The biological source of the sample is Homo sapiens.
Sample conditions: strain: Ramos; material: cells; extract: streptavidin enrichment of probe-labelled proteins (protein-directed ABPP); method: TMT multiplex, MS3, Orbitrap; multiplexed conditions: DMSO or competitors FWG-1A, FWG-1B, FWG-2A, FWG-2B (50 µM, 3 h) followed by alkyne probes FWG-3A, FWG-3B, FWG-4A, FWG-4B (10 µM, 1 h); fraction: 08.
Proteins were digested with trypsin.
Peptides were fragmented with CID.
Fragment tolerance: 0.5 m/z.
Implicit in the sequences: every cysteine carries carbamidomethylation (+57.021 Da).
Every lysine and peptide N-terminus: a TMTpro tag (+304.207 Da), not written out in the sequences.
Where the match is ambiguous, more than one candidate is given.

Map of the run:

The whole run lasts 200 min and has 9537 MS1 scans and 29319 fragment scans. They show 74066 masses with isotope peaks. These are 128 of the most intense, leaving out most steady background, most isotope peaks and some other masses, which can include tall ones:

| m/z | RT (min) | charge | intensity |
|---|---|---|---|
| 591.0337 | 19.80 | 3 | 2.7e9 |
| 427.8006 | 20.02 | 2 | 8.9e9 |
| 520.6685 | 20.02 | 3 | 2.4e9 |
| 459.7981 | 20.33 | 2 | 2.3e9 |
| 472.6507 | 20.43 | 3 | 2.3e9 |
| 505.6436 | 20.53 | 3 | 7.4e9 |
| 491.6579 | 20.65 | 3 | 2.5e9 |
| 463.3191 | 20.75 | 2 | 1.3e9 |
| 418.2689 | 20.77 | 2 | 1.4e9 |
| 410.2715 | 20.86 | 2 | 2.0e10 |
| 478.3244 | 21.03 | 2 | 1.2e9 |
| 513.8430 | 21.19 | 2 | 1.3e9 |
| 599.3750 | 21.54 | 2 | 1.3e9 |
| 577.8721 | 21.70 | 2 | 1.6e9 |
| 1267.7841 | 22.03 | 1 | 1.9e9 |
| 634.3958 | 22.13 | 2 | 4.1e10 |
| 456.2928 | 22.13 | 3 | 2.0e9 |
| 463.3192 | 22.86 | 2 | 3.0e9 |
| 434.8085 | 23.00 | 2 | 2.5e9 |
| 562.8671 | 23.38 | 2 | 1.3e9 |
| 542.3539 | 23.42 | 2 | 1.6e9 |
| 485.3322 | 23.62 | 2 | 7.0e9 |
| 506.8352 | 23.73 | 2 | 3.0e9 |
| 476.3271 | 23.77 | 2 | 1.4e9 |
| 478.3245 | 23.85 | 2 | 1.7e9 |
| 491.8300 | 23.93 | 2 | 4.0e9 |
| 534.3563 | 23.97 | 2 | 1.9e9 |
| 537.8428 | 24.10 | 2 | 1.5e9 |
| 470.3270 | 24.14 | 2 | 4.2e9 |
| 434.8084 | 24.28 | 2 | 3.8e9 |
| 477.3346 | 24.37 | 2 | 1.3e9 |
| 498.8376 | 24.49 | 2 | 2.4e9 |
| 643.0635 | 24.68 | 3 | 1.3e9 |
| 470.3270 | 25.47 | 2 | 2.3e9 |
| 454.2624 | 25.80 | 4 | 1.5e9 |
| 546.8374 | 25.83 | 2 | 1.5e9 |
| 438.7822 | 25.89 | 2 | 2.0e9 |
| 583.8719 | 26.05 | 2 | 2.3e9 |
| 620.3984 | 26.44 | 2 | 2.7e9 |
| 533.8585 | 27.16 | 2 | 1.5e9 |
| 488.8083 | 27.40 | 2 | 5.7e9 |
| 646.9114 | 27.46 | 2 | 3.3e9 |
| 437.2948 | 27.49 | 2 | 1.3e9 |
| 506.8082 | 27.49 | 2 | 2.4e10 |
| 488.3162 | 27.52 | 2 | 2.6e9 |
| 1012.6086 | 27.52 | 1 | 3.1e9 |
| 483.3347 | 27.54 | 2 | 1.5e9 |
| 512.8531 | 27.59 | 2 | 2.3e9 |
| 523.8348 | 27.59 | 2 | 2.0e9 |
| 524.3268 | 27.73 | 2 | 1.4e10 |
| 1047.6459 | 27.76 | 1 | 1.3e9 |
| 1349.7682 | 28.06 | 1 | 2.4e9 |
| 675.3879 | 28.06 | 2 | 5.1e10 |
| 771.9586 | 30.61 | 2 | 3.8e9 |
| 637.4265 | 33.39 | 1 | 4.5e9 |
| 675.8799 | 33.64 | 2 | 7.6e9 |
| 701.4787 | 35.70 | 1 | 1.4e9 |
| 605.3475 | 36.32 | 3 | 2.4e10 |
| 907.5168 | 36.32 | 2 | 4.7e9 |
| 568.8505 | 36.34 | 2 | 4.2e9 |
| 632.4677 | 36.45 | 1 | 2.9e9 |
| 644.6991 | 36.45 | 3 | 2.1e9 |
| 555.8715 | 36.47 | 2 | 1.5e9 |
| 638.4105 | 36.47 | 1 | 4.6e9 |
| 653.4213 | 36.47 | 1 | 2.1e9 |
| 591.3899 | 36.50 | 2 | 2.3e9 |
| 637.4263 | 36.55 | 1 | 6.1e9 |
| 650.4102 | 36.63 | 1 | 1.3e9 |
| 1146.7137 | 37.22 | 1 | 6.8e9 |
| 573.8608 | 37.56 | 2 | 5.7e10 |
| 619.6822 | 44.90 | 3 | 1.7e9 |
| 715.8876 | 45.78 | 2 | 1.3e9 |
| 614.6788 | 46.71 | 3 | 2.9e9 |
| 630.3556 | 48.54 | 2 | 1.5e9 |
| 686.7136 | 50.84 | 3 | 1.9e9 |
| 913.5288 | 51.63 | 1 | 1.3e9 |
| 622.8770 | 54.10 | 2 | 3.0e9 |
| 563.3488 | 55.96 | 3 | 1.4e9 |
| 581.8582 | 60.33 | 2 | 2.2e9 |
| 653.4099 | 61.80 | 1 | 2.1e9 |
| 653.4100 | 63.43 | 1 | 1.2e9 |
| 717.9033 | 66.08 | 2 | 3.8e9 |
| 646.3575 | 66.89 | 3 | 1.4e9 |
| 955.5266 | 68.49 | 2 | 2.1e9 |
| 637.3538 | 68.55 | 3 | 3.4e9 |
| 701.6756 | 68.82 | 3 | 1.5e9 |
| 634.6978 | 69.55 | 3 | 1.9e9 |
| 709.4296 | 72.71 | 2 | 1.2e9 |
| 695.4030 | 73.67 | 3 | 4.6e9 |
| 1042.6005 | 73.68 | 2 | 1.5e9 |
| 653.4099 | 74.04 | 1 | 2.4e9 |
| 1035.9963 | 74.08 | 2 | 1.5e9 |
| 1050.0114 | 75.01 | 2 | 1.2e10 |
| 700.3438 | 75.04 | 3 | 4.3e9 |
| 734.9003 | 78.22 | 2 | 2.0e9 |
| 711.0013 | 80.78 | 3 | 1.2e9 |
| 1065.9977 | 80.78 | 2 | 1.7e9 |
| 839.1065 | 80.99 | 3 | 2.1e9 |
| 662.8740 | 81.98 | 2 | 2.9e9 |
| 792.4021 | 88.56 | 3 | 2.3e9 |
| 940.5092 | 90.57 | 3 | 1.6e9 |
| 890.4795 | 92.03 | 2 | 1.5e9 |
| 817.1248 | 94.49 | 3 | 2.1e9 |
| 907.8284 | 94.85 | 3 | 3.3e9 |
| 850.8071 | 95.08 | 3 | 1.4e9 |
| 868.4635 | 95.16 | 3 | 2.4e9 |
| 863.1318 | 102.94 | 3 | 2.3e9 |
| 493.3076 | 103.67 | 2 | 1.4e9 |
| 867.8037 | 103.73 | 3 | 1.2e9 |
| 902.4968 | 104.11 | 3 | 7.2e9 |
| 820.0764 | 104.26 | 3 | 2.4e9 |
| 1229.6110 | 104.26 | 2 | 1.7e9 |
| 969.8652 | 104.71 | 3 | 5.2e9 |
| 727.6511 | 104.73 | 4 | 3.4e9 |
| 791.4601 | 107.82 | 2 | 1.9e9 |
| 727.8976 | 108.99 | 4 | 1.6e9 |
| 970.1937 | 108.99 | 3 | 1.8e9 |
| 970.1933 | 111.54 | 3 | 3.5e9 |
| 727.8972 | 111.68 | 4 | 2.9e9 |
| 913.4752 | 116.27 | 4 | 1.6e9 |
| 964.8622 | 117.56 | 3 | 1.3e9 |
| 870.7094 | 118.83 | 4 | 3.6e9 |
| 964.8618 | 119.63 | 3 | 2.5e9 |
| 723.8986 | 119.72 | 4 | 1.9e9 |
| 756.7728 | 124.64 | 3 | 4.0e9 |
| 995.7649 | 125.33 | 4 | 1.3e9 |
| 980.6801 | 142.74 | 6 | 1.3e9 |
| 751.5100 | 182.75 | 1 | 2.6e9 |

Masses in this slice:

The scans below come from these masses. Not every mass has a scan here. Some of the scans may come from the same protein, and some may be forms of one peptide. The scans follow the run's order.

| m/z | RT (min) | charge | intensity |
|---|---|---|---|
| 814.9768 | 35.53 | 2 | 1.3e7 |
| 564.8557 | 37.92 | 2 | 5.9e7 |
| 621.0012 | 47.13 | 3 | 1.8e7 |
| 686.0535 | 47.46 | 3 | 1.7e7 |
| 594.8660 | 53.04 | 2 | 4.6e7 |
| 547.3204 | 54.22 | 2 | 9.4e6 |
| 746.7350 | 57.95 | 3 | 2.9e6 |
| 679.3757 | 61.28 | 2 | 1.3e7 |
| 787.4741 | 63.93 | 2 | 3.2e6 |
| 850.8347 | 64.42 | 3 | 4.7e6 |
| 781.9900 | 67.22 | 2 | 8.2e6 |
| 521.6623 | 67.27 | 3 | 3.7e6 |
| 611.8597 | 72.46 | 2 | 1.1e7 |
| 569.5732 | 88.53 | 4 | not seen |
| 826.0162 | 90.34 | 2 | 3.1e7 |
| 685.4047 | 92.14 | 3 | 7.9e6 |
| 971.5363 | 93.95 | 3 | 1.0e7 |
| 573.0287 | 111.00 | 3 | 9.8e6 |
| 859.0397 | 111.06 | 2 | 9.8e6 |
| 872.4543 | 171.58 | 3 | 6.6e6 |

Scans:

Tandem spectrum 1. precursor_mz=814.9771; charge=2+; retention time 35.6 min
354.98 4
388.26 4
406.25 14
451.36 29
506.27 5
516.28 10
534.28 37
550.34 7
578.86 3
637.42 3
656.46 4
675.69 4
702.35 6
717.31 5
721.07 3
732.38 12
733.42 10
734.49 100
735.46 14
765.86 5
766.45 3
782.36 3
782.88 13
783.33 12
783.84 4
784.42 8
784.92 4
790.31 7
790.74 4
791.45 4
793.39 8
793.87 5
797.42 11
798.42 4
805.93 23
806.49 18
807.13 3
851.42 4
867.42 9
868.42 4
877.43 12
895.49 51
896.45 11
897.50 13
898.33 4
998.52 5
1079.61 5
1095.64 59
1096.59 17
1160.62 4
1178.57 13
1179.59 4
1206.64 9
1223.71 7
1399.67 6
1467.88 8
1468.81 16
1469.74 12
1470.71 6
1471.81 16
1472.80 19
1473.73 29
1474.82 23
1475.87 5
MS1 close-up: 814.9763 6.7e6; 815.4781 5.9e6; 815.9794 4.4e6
Assignment: TQPTYPSVK (0.99)
Matched peaks:
| m/z | ion |
|---|---|
| 406.25 | b1 |
| 451.36 | y1 |
| 506.27 | a2 |
| 516.28 | b2-H2O |
| 534.28 | b2 |
| 550.34 | y2 |
| 637.42 | y3 |
| 732.38 | b4 |
| 734.49 | y4 |
| 735.46 | y4 13C |
| 805.93 | precursor-H2O 2+ |
| 877.43 | b5-H2O |
| 895.49 | b5 |
| 896.45 | b5 13C |
| 897.50 | y5 |
| 898.33 | y5 13C |
| 998.52 | y6 |
| 1079.61 | b7 |
| 1095.64 | y7 |
| 1096.59 | y7 13C |
| 1160.62 | b8-H2O |
| 1178.57 | b8 |
| 1179.59 | b8 13C |
| 1206.64 | y8-NH3 |
| 1223.71 | y8 |

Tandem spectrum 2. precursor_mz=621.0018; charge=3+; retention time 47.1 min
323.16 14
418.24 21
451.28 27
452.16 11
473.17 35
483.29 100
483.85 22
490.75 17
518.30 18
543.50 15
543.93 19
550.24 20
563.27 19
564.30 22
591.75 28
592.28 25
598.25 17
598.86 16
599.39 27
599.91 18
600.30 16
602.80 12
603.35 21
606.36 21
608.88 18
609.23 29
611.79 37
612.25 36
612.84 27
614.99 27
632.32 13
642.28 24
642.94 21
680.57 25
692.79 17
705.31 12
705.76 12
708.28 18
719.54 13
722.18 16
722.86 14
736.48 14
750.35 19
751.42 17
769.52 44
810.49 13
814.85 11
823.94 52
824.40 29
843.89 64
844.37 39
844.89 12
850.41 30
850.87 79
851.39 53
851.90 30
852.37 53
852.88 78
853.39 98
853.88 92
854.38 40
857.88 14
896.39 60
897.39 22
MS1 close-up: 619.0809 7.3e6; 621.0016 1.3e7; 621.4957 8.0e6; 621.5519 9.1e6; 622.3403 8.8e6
Assignment: IKDCPWYDR (0.98)
Matched peaks:
| m/z | ion |
|---|---|
| 418.24 | b1 |
| 483.29 | b3 2+ |
| 563.27 | b4 2+ |
| 611.79 | b5 2+ |
| 736.48 | y5 |
| 843.89 | b8 2+ |
| 896.39 | y6 |
| 897.39 | y6 13C |

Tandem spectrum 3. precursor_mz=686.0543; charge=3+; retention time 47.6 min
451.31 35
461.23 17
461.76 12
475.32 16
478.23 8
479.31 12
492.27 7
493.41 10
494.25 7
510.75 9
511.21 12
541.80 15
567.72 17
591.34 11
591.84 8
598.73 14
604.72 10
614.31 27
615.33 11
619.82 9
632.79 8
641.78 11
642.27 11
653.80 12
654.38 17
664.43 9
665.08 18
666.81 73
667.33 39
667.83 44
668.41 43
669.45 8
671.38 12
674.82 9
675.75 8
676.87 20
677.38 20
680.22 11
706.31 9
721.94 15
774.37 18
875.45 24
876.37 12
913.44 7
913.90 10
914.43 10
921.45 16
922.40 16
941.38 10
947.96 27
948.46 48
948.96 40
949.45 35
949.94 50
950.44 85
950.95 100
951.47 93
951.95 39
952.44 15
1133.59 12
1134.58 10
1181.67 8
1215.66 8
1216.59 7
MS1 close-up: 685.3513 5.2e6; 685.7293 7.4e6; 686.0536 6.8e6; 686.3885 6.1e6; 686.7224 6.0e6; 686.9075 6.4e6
Assignment: GPRPLEQVTCYK (0.90)
Matched peaks:
| m/z | ion |
|---|---|
| 451.31 | y1 |
| 541.80 | b7 2+ |
| 591.34 | b8 2+ |
| 614.31 | y2 |
| 632.79 | b9-H2O 2+ |
| 641.78 | b9 2+ |
| 680.22 | precursor-H2O 3+ |
| 774.37 | y3 |
| 875.45 | y4 |
| 876.37 | y4 13C |
| 1181.67 | b8 |

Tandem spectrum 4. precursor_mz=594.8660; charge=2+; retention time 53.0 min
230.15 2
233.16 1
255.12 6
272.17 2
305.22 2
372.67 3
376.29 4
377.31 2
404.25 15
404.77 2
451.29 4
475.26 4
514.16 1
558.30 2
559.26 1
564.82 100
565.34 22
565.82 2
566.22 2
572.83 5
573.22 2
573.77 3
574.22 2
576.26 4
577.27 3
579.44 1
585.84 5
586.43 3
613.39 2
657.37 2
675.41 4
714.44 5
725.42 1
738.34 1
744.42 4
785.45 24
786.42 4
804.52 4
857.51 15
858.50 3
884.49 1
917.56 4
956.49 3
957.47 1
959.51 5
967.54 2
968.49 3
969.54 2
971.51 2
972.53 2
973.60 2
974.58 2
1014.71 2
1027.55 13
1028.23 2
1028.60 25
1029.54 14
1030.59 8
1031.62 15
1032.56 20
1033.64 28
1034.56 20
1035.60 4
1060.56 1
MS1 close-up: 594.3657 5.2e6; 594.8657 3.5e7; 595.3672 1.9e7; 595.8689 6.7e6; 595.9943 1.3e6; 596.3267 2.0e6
Assignment: ATVVEIPR (0.80); else AVTVEIPR (0.10)
These differ by one swap of neighbours.
Matched peaks for the first candidate:
| m/z | ion |
|---|---|
| 255.12 | y2-NH3 |
| 376.29 | b1 |
| 576.26 | b3 |
| 613.39 | y5 |
| 675.41 | b4 |
| 804.52 | b5 |
| 917.56 | b6 |

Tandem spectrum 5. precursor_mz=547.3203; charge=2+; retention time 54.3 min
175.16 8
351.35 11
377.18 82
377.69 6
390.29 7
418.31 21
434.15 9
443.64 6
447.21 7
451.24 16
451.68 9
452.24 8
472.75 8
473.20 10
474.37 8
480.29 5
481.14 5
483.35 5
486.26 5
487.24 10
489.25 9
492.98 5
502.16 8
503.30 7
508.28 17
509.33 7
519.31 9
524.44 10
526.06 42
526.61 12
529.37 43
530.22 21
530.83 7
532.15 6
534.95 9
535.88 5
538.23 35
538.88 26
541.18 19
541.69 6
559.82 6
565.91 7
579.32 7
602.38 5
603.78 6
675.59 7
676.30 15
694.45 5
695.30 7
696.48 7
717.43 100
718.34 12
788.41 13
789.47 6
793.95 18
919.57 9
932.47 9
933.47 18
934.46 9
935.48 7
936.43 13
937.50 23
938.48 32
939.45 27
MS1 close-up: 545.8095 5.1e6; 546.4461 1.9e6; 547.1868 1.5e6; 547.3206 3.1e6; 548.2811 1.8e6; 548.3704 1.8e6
Assignment: LALDAMR (0.90)
Matched peaks:
| m/z | ion |
|---|---|
| 175.16 | y1 |
| 377.18 | y3 |
| 390.29 | a1 |
| 418.31 | b1 |
| 489.25 | b2 |
| 538.23 | precursor-H2O 2+ |
| 602.38 | b3 |
| 676.30 | y6 |
| 717.43 | b4 |
| 718.34 | b4 13C |
| 788.41 | b5 |
| 789.47 | b5 13C |
| 919.57 | b6 |

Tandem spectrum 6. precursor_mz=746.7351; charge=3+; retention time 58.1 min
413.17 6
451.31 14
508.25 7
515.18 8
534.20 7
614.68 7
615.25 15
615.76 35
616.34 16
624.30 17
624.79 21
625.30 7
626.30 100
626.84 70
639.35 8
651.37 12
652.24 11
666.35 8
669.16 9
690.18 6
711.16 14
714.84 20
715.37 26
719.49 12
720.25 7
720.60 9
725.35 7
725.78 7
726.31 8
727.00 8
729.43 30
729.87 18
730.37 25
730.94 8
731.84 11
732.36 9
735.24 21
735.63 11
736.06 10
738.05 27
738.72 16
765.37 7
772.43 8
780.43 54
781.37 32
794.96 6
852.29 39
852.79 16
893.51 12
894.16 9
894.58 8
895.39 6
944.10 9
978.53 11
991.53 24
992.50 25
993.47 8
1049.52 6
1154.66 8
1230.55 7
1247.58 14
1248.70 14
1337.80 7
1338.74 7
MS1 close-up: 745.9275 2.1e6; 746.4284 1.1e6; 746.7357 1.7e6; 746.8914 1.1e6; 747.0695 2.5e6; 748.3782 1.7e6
Assignment: FTLNPNPTGVQNPHIER (0.99)
Matched peaks:
| m/z | ion |
|---|---|
| 624.79 | y11 2+ |
| 651.37 | y5 |
| 666.35 | b3 |
| 729.87 | y13 2+ |
| 765.37 | y6 |
| 780.43 | b4 |
| 781.37 | b4 13C |
| 893.51 | y7 |
| 894.16 | y16 2+ |
| 991.53 | b6 |
| 992.50 | y8 |
| 993.47 | y8 13C |
| 1049.52 | y9 |
| 1230.55 | y11-NH3 |
| 1247.58 | y11 |

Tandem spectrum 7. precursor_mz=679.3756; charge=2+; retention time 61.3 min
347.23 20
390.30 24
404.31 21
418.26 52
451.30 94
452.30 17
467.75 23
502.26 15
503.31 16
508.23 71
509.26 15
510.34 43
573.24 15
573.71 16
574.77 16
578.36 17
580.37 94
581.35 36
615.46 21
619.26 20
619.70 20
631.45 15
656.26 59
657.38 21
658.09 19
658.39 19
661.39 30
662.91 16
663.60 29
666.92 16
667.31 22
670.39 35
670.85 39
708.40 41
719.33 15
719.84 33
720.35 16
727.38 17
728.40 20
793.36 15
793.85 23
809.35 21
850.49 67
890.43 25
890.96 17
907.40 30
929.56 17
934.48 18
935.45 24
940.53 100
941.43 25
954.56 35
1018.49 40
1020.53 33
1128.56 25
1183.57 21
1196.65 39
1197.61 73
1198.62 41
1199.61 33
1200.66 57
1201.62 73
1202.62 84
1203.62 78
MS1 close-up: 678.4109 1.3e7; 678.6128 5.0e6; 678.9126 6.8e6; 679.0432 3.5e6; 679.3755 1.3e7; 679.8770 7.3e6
Assignment: IMTAEGLYR (0.99)
Matched peaks:
| m/z | ion |
|---|---|
| 390.30 | a1 |
| 418.26 | b1 |
| 451.30 | y3 |
| 452.30 | y3 13C |
| 508.23 | y4 |
| 509.26 | y4 13C |
| 670.39 | precursor-H2O 2+ |
| 708.40 | y6 |
| 809.35 | y7 |
| 850.49 | b5 |
| 907.40 | b6 |
| 940.53 | y8 |
| 941.43 | y8 13C |
| 1020.53 | b7 |
| 1183.57 | b8 |

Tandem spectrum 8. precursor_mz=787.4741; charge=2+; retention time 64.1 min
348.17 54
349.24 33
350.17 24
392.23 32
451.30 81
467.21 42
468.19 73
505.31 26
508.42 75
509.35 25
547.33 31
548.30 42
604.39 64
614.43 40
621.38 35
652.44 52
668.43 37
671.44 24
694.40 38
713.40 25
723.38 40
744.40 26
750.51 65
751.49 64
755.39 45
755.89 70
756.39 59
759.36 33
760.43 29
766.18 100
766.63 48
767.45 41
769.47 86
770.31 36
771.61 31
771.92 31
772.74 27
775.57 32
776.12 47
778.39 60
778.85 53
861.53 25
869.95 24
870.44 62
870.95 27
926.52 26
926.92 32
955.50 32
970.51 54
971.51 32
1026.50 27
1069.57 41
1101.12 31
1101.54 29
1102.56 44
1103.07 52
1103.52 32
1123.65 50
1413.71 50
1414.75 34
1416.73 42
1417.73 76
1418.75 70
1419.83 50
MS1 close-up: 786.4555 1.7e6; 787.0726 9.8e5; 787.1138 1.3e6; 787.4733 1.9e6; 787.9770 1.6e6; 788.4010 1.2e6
Assignment: SIVQEYVK (0.85)
Matched peaks:
| m/z | ion |
|---|---|
| 392.23 | b1 |
| 451.30 | y1 |
| 505.31 | b2 |
| 604.39 | b3 |
| 713.40 | y3 |
| 778.39 | precursor-H2O 2+ |
| 861.53 | b5 |
| 970.51 | y5 |
| 971.51 | y5 13C |
| 1069.57 | y6 |
| 1123.65 | b7 |

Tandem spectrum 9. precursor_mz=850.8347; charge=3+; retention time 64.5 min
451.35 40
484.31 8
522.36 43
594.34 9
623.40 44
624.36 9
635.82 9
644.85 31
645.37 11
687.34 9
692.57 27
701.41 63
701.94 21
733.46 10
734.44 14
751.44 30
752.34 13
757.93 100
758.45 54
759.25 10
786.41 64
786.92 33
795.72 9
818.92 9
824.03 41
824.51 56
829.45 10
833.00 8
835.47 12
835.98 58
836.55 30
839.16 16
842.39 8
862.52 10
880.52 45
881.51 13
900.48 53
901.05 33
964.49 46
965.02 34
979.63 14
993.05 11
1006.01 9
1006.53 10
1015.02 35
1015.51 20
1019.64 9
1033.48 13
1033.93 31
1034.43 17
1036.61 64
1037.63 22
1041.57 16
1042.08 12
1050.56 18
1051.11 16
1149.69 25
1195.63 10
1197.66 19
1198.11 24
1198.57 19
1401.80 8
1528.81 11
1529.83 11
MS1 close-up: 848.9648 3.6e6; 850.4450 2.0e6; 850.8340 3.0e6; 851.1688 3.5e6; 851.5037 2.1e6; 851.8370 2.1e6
Assignment: KTEGYTIIGVEQTAK (0.99)
Matched peaks:
| m/z | ion |
|---|---|
| 451.35 | y1 |
| 484.31 | b3 2+ |
| 522.36 | y2 |
| 594.34 | b5 2+ |
| 623.40 | y3 |
| 624.36 | y3 13C |
| 644.85 | b6 2+ |
| 692.57 | b7-H2O 2+ |
| 701.41 | b7 2+ |
| 733.46 | y4-H2O |
| 734.44 | y4-NH3 |
| 751.44 | y4 |
| 752.34 | y4 13C |
| 757.93 | b8 2+ |
| 786.41 | b9 2+ |
| 835.98 | b10 2+ |
| 862.52 | y5-H2O |
| 880.52 | y5 |
| 881.51 | y5 13C |
| 900.48 | b11 2+ |
| 964.49 | b12 2+ |
| 979.63 | y6 |
| 1015.02 | b13 2+ |
| 1036.61 | y7 |
| 1037.63 | y7 13C |
| 1041.57 | b14-H2O 2+ |
| 1050.56 | b14 2+ |
| 1149.69 | y8 |
| 1401.80 | b7 |

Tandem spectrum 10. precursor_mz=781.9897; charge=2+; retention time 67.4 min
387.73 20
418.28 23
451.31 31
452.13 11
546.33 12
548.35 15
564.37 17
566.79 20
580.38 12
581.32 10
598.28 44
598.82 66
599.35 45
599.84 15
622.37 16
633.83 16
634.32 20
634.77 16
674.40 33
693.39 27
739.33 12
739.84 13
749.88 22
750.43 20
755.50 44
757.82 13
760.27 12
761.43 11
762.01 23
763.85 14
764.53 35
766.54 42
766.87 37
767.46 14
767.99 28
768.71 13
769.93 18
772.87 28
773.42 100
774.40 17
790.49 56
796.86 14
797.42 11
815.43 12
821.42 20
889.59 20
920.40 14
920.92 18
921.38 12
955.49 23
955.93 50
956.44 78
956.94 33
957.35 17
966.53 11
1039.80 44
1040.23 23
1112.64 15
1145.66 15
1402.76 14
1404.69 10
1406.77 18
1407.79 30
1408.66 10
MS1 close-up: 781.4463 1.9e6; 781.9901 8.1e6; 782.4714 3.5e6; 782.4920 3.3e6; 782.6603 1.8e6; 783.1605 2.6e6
Assignment: LQQVPELK (0.99)
Matched peaks:
| m/z | ion |
|---|---|
| 418.28 | b1 |
| 451.31 | y1 |
| 452.13 | y1 13C |
| 546.33 | b2 |
| 564.37 | y2 |
| 674.40 | b3 |
| 693.39 | y3 |
| 755.50 | b4-H2O |
| 772.87 | precursor-H2O 2+ |
| 790.49 | y4 |
| 889.59 | y5 |
| 1112.64 | b7 |
| 1145.66 | y7 |

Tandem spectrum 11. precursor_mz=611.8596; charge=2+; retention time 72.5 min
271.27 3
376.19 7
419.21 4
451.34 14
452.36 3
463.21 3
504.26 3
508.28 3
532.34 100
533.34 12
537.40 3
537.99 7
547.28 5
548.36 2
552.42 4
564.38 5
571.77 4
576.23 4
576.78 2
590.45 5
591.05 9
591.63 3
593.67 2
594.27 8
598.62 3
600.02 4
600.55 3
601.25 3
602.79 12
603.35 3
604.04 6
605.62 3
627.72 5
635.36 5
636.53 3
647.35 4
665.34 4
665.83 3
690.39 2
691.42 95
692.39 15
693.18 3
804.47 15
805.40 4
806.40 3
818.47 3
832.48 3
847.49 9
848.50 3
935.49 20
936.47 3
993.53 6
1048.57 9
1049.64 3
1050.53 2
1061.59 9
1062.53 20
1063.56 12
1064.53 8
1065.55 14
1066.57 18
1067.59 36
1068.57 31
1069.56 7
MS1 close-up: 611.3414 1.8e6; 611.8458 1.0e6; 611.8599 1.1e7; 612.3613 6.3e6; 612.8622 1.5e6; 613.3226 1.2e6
Assignment: ASLDLMIR (0.99)
Matched peaks:
| m/z | ion |
|---|---|
| 271.27 | y2-NH3 |
| 376.19 | b1 |
| 419.21 | y3 |
| 463.21 | b2 |
| 532.34 | y4 |
| 533.34 | y4 13C |
| 602.79 | precursor-H2O 2+ |
| 647.35 | y5 |
| 691.42 | b4 |
| 692.39 | b4 13C |
| 804.47 | b5 |
| 805.40 | b5 13C |
| 847.49 | y7 |
| 848.50 | y7 13C |
| 935.49 | b6 |
| 936.47 | b6 13C |
| 1048.57 | b7 |
| 1049.64 | b7 13C |

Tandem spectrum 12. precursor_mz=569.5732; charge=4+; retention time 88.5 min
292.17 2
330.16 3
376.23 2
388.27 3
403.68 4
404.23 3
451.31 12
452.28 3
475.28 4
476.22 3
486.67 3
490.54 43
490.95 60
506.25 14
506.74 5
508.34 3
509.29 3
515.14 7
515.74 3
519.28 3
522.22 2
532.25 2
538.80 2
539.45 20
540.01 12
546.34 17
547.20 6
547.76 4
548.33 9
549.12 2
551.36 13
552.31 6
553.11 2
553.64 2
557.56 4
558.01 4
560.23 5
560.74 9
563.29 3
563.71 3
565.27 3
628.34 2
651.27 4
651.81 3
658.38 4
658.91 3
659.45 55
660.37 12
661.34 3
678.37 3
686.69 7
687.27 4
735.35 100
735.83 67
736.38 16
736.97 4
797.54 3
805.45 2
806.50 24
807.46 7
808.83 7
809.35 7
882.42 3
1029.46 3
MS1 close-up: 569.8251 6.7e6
Assignment: VAALFPALRPGGFQAHYR (0.90)
Matched peaks:
| m/z | ion |
|---|---|
| 404.23 | b1 |
| 490.95 | y13 3+ |
| 540.01 | y14 3+ |
| 546.34 | y4 or b3 |
| 659.45 | b4 |
| 660.37 | b4 13C |
| 735.35 | y13 2+ |
| 806.50 | b5 |
| 807.46 | b5 13C |

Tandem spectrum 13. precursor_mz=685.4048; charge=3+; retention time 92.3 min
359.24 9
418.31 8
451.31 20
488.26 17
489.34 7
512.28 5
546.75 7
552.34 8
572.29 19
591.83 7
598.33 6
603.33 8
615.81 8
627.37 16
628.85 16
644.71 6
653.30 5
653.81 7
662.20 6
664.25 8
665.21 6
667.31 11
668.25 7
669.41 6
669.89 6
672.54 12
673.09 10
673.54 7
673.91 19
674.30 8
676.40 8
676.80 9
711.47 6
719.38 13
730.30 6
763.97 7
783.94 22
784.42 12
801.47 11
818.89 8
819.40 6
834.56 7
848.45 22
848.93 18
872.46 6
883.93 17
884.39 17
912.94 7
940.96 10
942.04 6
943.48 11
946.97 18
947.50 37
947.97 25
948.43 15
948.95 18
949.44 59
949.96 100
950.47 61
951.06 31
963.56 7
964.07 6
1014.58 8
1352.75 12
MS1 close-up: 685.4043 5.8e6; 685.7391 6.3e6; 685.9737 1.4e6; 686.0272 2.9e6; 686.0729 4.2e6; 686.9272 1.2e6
Assignment: LAGRPQLAAALAEEALR (0.99)
Matched peaks:
| m/z | ion |
|---|---|
| 359.24 | y3 |
| 418.31 | b1 |
| 488.26 | y4 |
| 591.83 | b9 2+ |
| 627.37 | b10 2+ |
| 628.85 | y12 2+ |
| 676.80 | y13 2+ |
| 719.38 | b12 2+ |
| 783.94 | b13 2+ or y15 2+ |
| 801.47 | y7 |
| 818.89 | y16 2+ |
| 848.45 | b14 2+ |
| 872.46 | y8 |
| 883.93 | b15 2+ |
| 940.96 | b16 2+ |
| 943.48 | y9 |
| 1014.58 | y10 |
| 1352.75 | y13 |

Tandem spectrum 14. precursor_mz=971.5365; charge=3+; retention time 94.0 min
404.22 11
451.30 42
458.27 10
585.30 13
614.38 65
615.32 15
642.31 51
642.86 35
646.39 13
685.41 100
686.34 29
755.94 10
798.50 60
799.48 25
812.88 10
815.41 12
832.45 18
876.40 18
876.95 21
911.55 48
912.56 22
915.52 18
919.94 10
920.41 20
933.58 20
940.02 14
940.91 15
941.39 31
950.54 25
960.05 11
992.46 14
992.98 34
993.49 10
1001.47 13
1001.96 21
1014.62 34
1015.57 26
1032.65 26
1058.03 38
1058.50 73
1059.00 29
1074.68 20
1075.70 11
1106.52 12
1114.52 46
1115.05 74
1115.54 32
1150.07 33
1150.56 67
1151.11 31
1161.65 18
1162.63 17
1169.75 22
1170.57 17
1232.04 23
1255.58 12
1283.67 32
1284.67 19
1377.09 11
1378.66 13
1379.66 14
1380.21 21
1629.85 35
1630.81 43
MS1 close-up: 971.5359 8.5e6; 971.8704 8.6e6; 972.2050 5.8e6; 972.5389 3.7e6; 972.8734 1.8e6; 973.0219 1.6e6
Assignment: VLESVTVHNPENQSYLIAYK (0.99)
Matched peaks:
| m/z | ion |
|---|---|
| 404.22 | b1 |
| 451.30 | y1 |
| 585.30 | b8 2+ |
| 614.38 | y2 |
| 615.32 | y2 13C |
| 642.31 | b9 2+ |
| 646.39 | b3 |
| 685.41 | y3 |
| 686.34 | y3 13C |
| 798.50 | y4 |
| 799.48 | y4 13C |
| 812.88 | b12 2+ |
| 815.41 | y11 2+ |
| 832.45 | b5 |
| 876.95 | b13 2+ |
| 911.55 | y5 |
| 912.56 | y5 13C |
| 915.52 | b6-H2O |
| 920.41 | b14 2+ |
| 933.58 | b6 |
| 941.39 | y13 2+ |
| 992.46 | b15-H2O 2+ |
| 1001.96 | b15 2+ |
| 1014.62 | b7-H2O |
| 1015.57 | b7-H2O 13C |
| 1032.65 | b7 |
| 1058.50 | b16 2+ |
| 1074.68 | y6 |
| 1075.70 | y6 13C |
| 1115.05 | b17 2+ |
| 1150.56 | b18 2+ |
| 1161.65 | y7 |
| 1169.75 | b8 |
| 1170.57 | b8 13C |
| 1232.04 | b19 2+ |
| 1283.67 | b9 |
| 1284.67 | b9 13C |
| 1629.85 | y11 |
| 1630.81 | y11 13C |

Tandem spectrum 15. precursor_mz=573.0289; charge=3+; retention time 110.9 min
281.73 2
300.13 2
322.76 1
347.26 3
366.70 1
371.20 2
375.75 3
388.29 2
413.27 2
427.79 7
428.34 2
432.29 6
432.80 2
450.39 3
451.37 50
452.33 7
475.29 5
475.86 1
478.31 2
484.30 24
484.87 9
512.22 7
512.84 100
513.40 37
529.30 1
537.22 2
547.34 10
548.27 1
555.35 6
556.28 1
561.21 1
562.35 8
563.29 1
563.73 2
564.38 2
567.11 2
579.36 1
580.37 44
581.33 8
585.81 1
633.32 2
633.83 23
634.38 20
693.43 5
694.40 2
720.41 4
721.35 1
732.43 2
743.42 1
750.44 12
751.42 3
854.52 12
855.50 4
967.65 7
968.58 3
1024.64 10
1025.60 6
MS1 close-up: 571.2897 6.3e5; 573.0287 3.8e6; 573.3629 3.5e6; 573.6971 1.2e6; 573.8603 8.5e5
Assignment: EIPPLLGLEK (0.99)
Matched peaks:
| m/z | ion |
|---|---|
| 347.26 | y3 2+ |
| 375.75 | y4 2+ |
| 427.79 | b5 2+ |
| 432.29 | y5 2+ |
| 451.37 | y1 |
| 452.33 | y1 13C |
| 475.29 | b6-H2O 2+ |
| 484.30 | b6 2+ |
| 512.84 | b7 2+ |
| 547.34 | b2 |
| 548.27 | b2 13C |
| 562.35 | y2-H2O |
| 563.29 | y2-H2O 13C |
| 580.37 | y2 |
| 581.33 | y2 13C |
| 634.38 | b9 2+ |
| 693.43 | y3 |
| 694.40 | y3 13C |
| 732.43 | y4-H2O |
| 750.44 | y4 |
| 751.42 | y4 13C |
| 854.52 | b5 |
| 855.50 | b5 13C |
| 967.65 | b6 |
| 968.58 | b6 13C |
| 1024.64 | b7 |
| 1025.60 | b7 13C |

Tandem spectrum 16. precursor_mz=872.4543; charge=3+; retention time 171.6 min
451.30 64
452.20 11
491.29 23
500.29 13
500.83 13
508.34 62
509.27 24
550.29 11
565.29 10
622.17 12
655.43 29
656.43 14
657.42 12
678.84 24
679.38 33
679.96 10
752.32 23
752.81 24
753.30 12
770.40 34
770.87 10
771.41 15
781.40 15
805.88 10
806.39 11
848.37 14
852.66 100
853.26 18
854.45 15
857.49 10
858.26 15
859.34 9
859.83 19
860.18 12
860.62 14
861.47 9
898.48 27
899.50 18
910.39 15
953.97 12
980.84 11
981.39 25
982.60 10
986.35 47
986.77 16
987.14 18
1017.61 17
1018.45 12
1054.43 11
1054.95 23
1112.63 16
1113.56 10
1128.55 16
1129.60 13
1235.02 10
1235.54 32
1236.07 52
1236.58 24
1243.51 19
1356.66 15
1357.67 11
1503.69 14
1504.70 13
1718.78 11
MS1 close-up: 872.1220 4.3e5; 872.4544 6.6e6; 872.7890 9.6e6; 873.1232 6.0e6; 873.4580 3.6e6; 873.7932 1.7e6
Assignment: SELFEAFDLFDVQDFGK (0.99)
Matched peaks:
| m/z | ion |
|---|---|
| 451.30 | y1 |
| 452.20 | y1 13C |
| 491.29 | y2-NH3 or b6 2+ |
| 508.34 | y2 |
| 509.27 | y2 13C |
| 655.43 | y3 |
| 656.43 | y3 13C |
| 678.84 | b9 2+ |
| 752.32 | b10 2+ or y4-H2O |
| 770.40 | y4 |
| 781.40 | b4 |
| 898.48 | y5 |
| 899.50 | y5 13C |
| 910.39 | b5 |
| 980.84 | b14 2+ |
| 1054.95 | b15 2+ |
| 1112.63 | y7 or y16 2+ |
| 1128.55 | b7 |
| 1129.60 | b7 13C |
| 1243.51 | b8 |
| 1356.66 | b9 |
| 1357.67 | b9 13C |
| 1503.69 | b10 |
| 1504.70 | b10 13C |

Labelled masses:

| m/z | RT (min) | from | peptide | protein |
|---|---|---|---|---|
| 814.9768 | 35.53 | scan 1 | TQPTYPSVK | NKRF |
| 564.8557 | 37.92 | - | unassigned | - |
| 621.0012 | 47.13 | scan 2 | IKDCPWYDR | CPSF4 |
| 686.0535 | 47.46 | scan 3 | GPRPLEQVTCYK | CPSF4 |
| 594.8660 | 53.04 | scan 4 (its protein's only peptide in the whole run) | ATVVEIPR (uncertain) | WDR87, if the peptide is right (rests on one peptide) |
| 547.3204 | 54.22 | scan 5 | LALDAMR | VAV1 |
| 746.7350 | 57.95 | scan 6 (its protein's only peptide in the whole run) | FTLNPNPTGVQNPHIER | MAP2K4 (rests on one peptide) |
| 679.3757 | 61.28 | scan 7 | IMTAEGLYR | VAV1 |
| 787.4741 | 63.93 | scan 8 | SIVQEYVK | TARBP1 |
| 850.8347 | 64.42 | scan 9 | KTEGYTIIGVEQTAK | TARBP1 |
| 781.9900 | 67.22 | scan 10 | LQQVPELK | TBC1D17 |
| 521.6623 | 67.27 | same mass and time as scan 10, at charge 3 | LQQVPELK | TBC1D17 |
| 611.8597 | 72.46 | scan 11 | ASLDLMIR | WAPL |
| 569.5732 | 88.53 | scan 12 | VAALFPALRPGGFQAHYR | SQSTM1 |
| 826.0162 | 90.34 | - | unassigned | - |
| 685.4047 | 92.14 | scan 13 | LAGRPQLAAALAEEALR | TARBP1 |
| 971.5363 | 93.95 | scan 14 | VLESVTVHNPENQSYLIAYK | WAPL |
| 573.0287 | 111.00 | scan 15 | EIPPLLGLEK | HAUS4 |
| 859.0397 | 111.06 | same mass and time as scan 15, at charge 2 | EIPPLLGLEK | HAUS4 |
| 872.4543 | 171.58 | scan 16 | SELFEAFDLFDVQDFGK | VAV1 |

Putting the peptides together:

- Scans 2 and 3: 2 peptides of Cleavage and polyadenylation specificity factor subunit 4 (CPSF4, O95639). These scans cover residues 121-129 and 236-247 of its 269 residues.
- Scans 5, 7 and 16: 3 peptides of Proto-oncogene vav (VAV1, P15498). These scans cover residues 91-107, 358-364 and 720-728 of its 845 residues.
- Scans 8, 9 and 13: 3 peptides of tRNA (guanosine(18)-2'-O)-methyltransferase TARBP1 (TARBP1, Q13395). These scans cover residues 110-126, 608-615 and 1534-1548 of its 1621 residues.
- Scans 11 and 14: 2 peptides of Wings apart-like protein homolog (WAPL, Q7Z5K2). These scans cover residues 739-746 and 857-876 of its 1190 residues.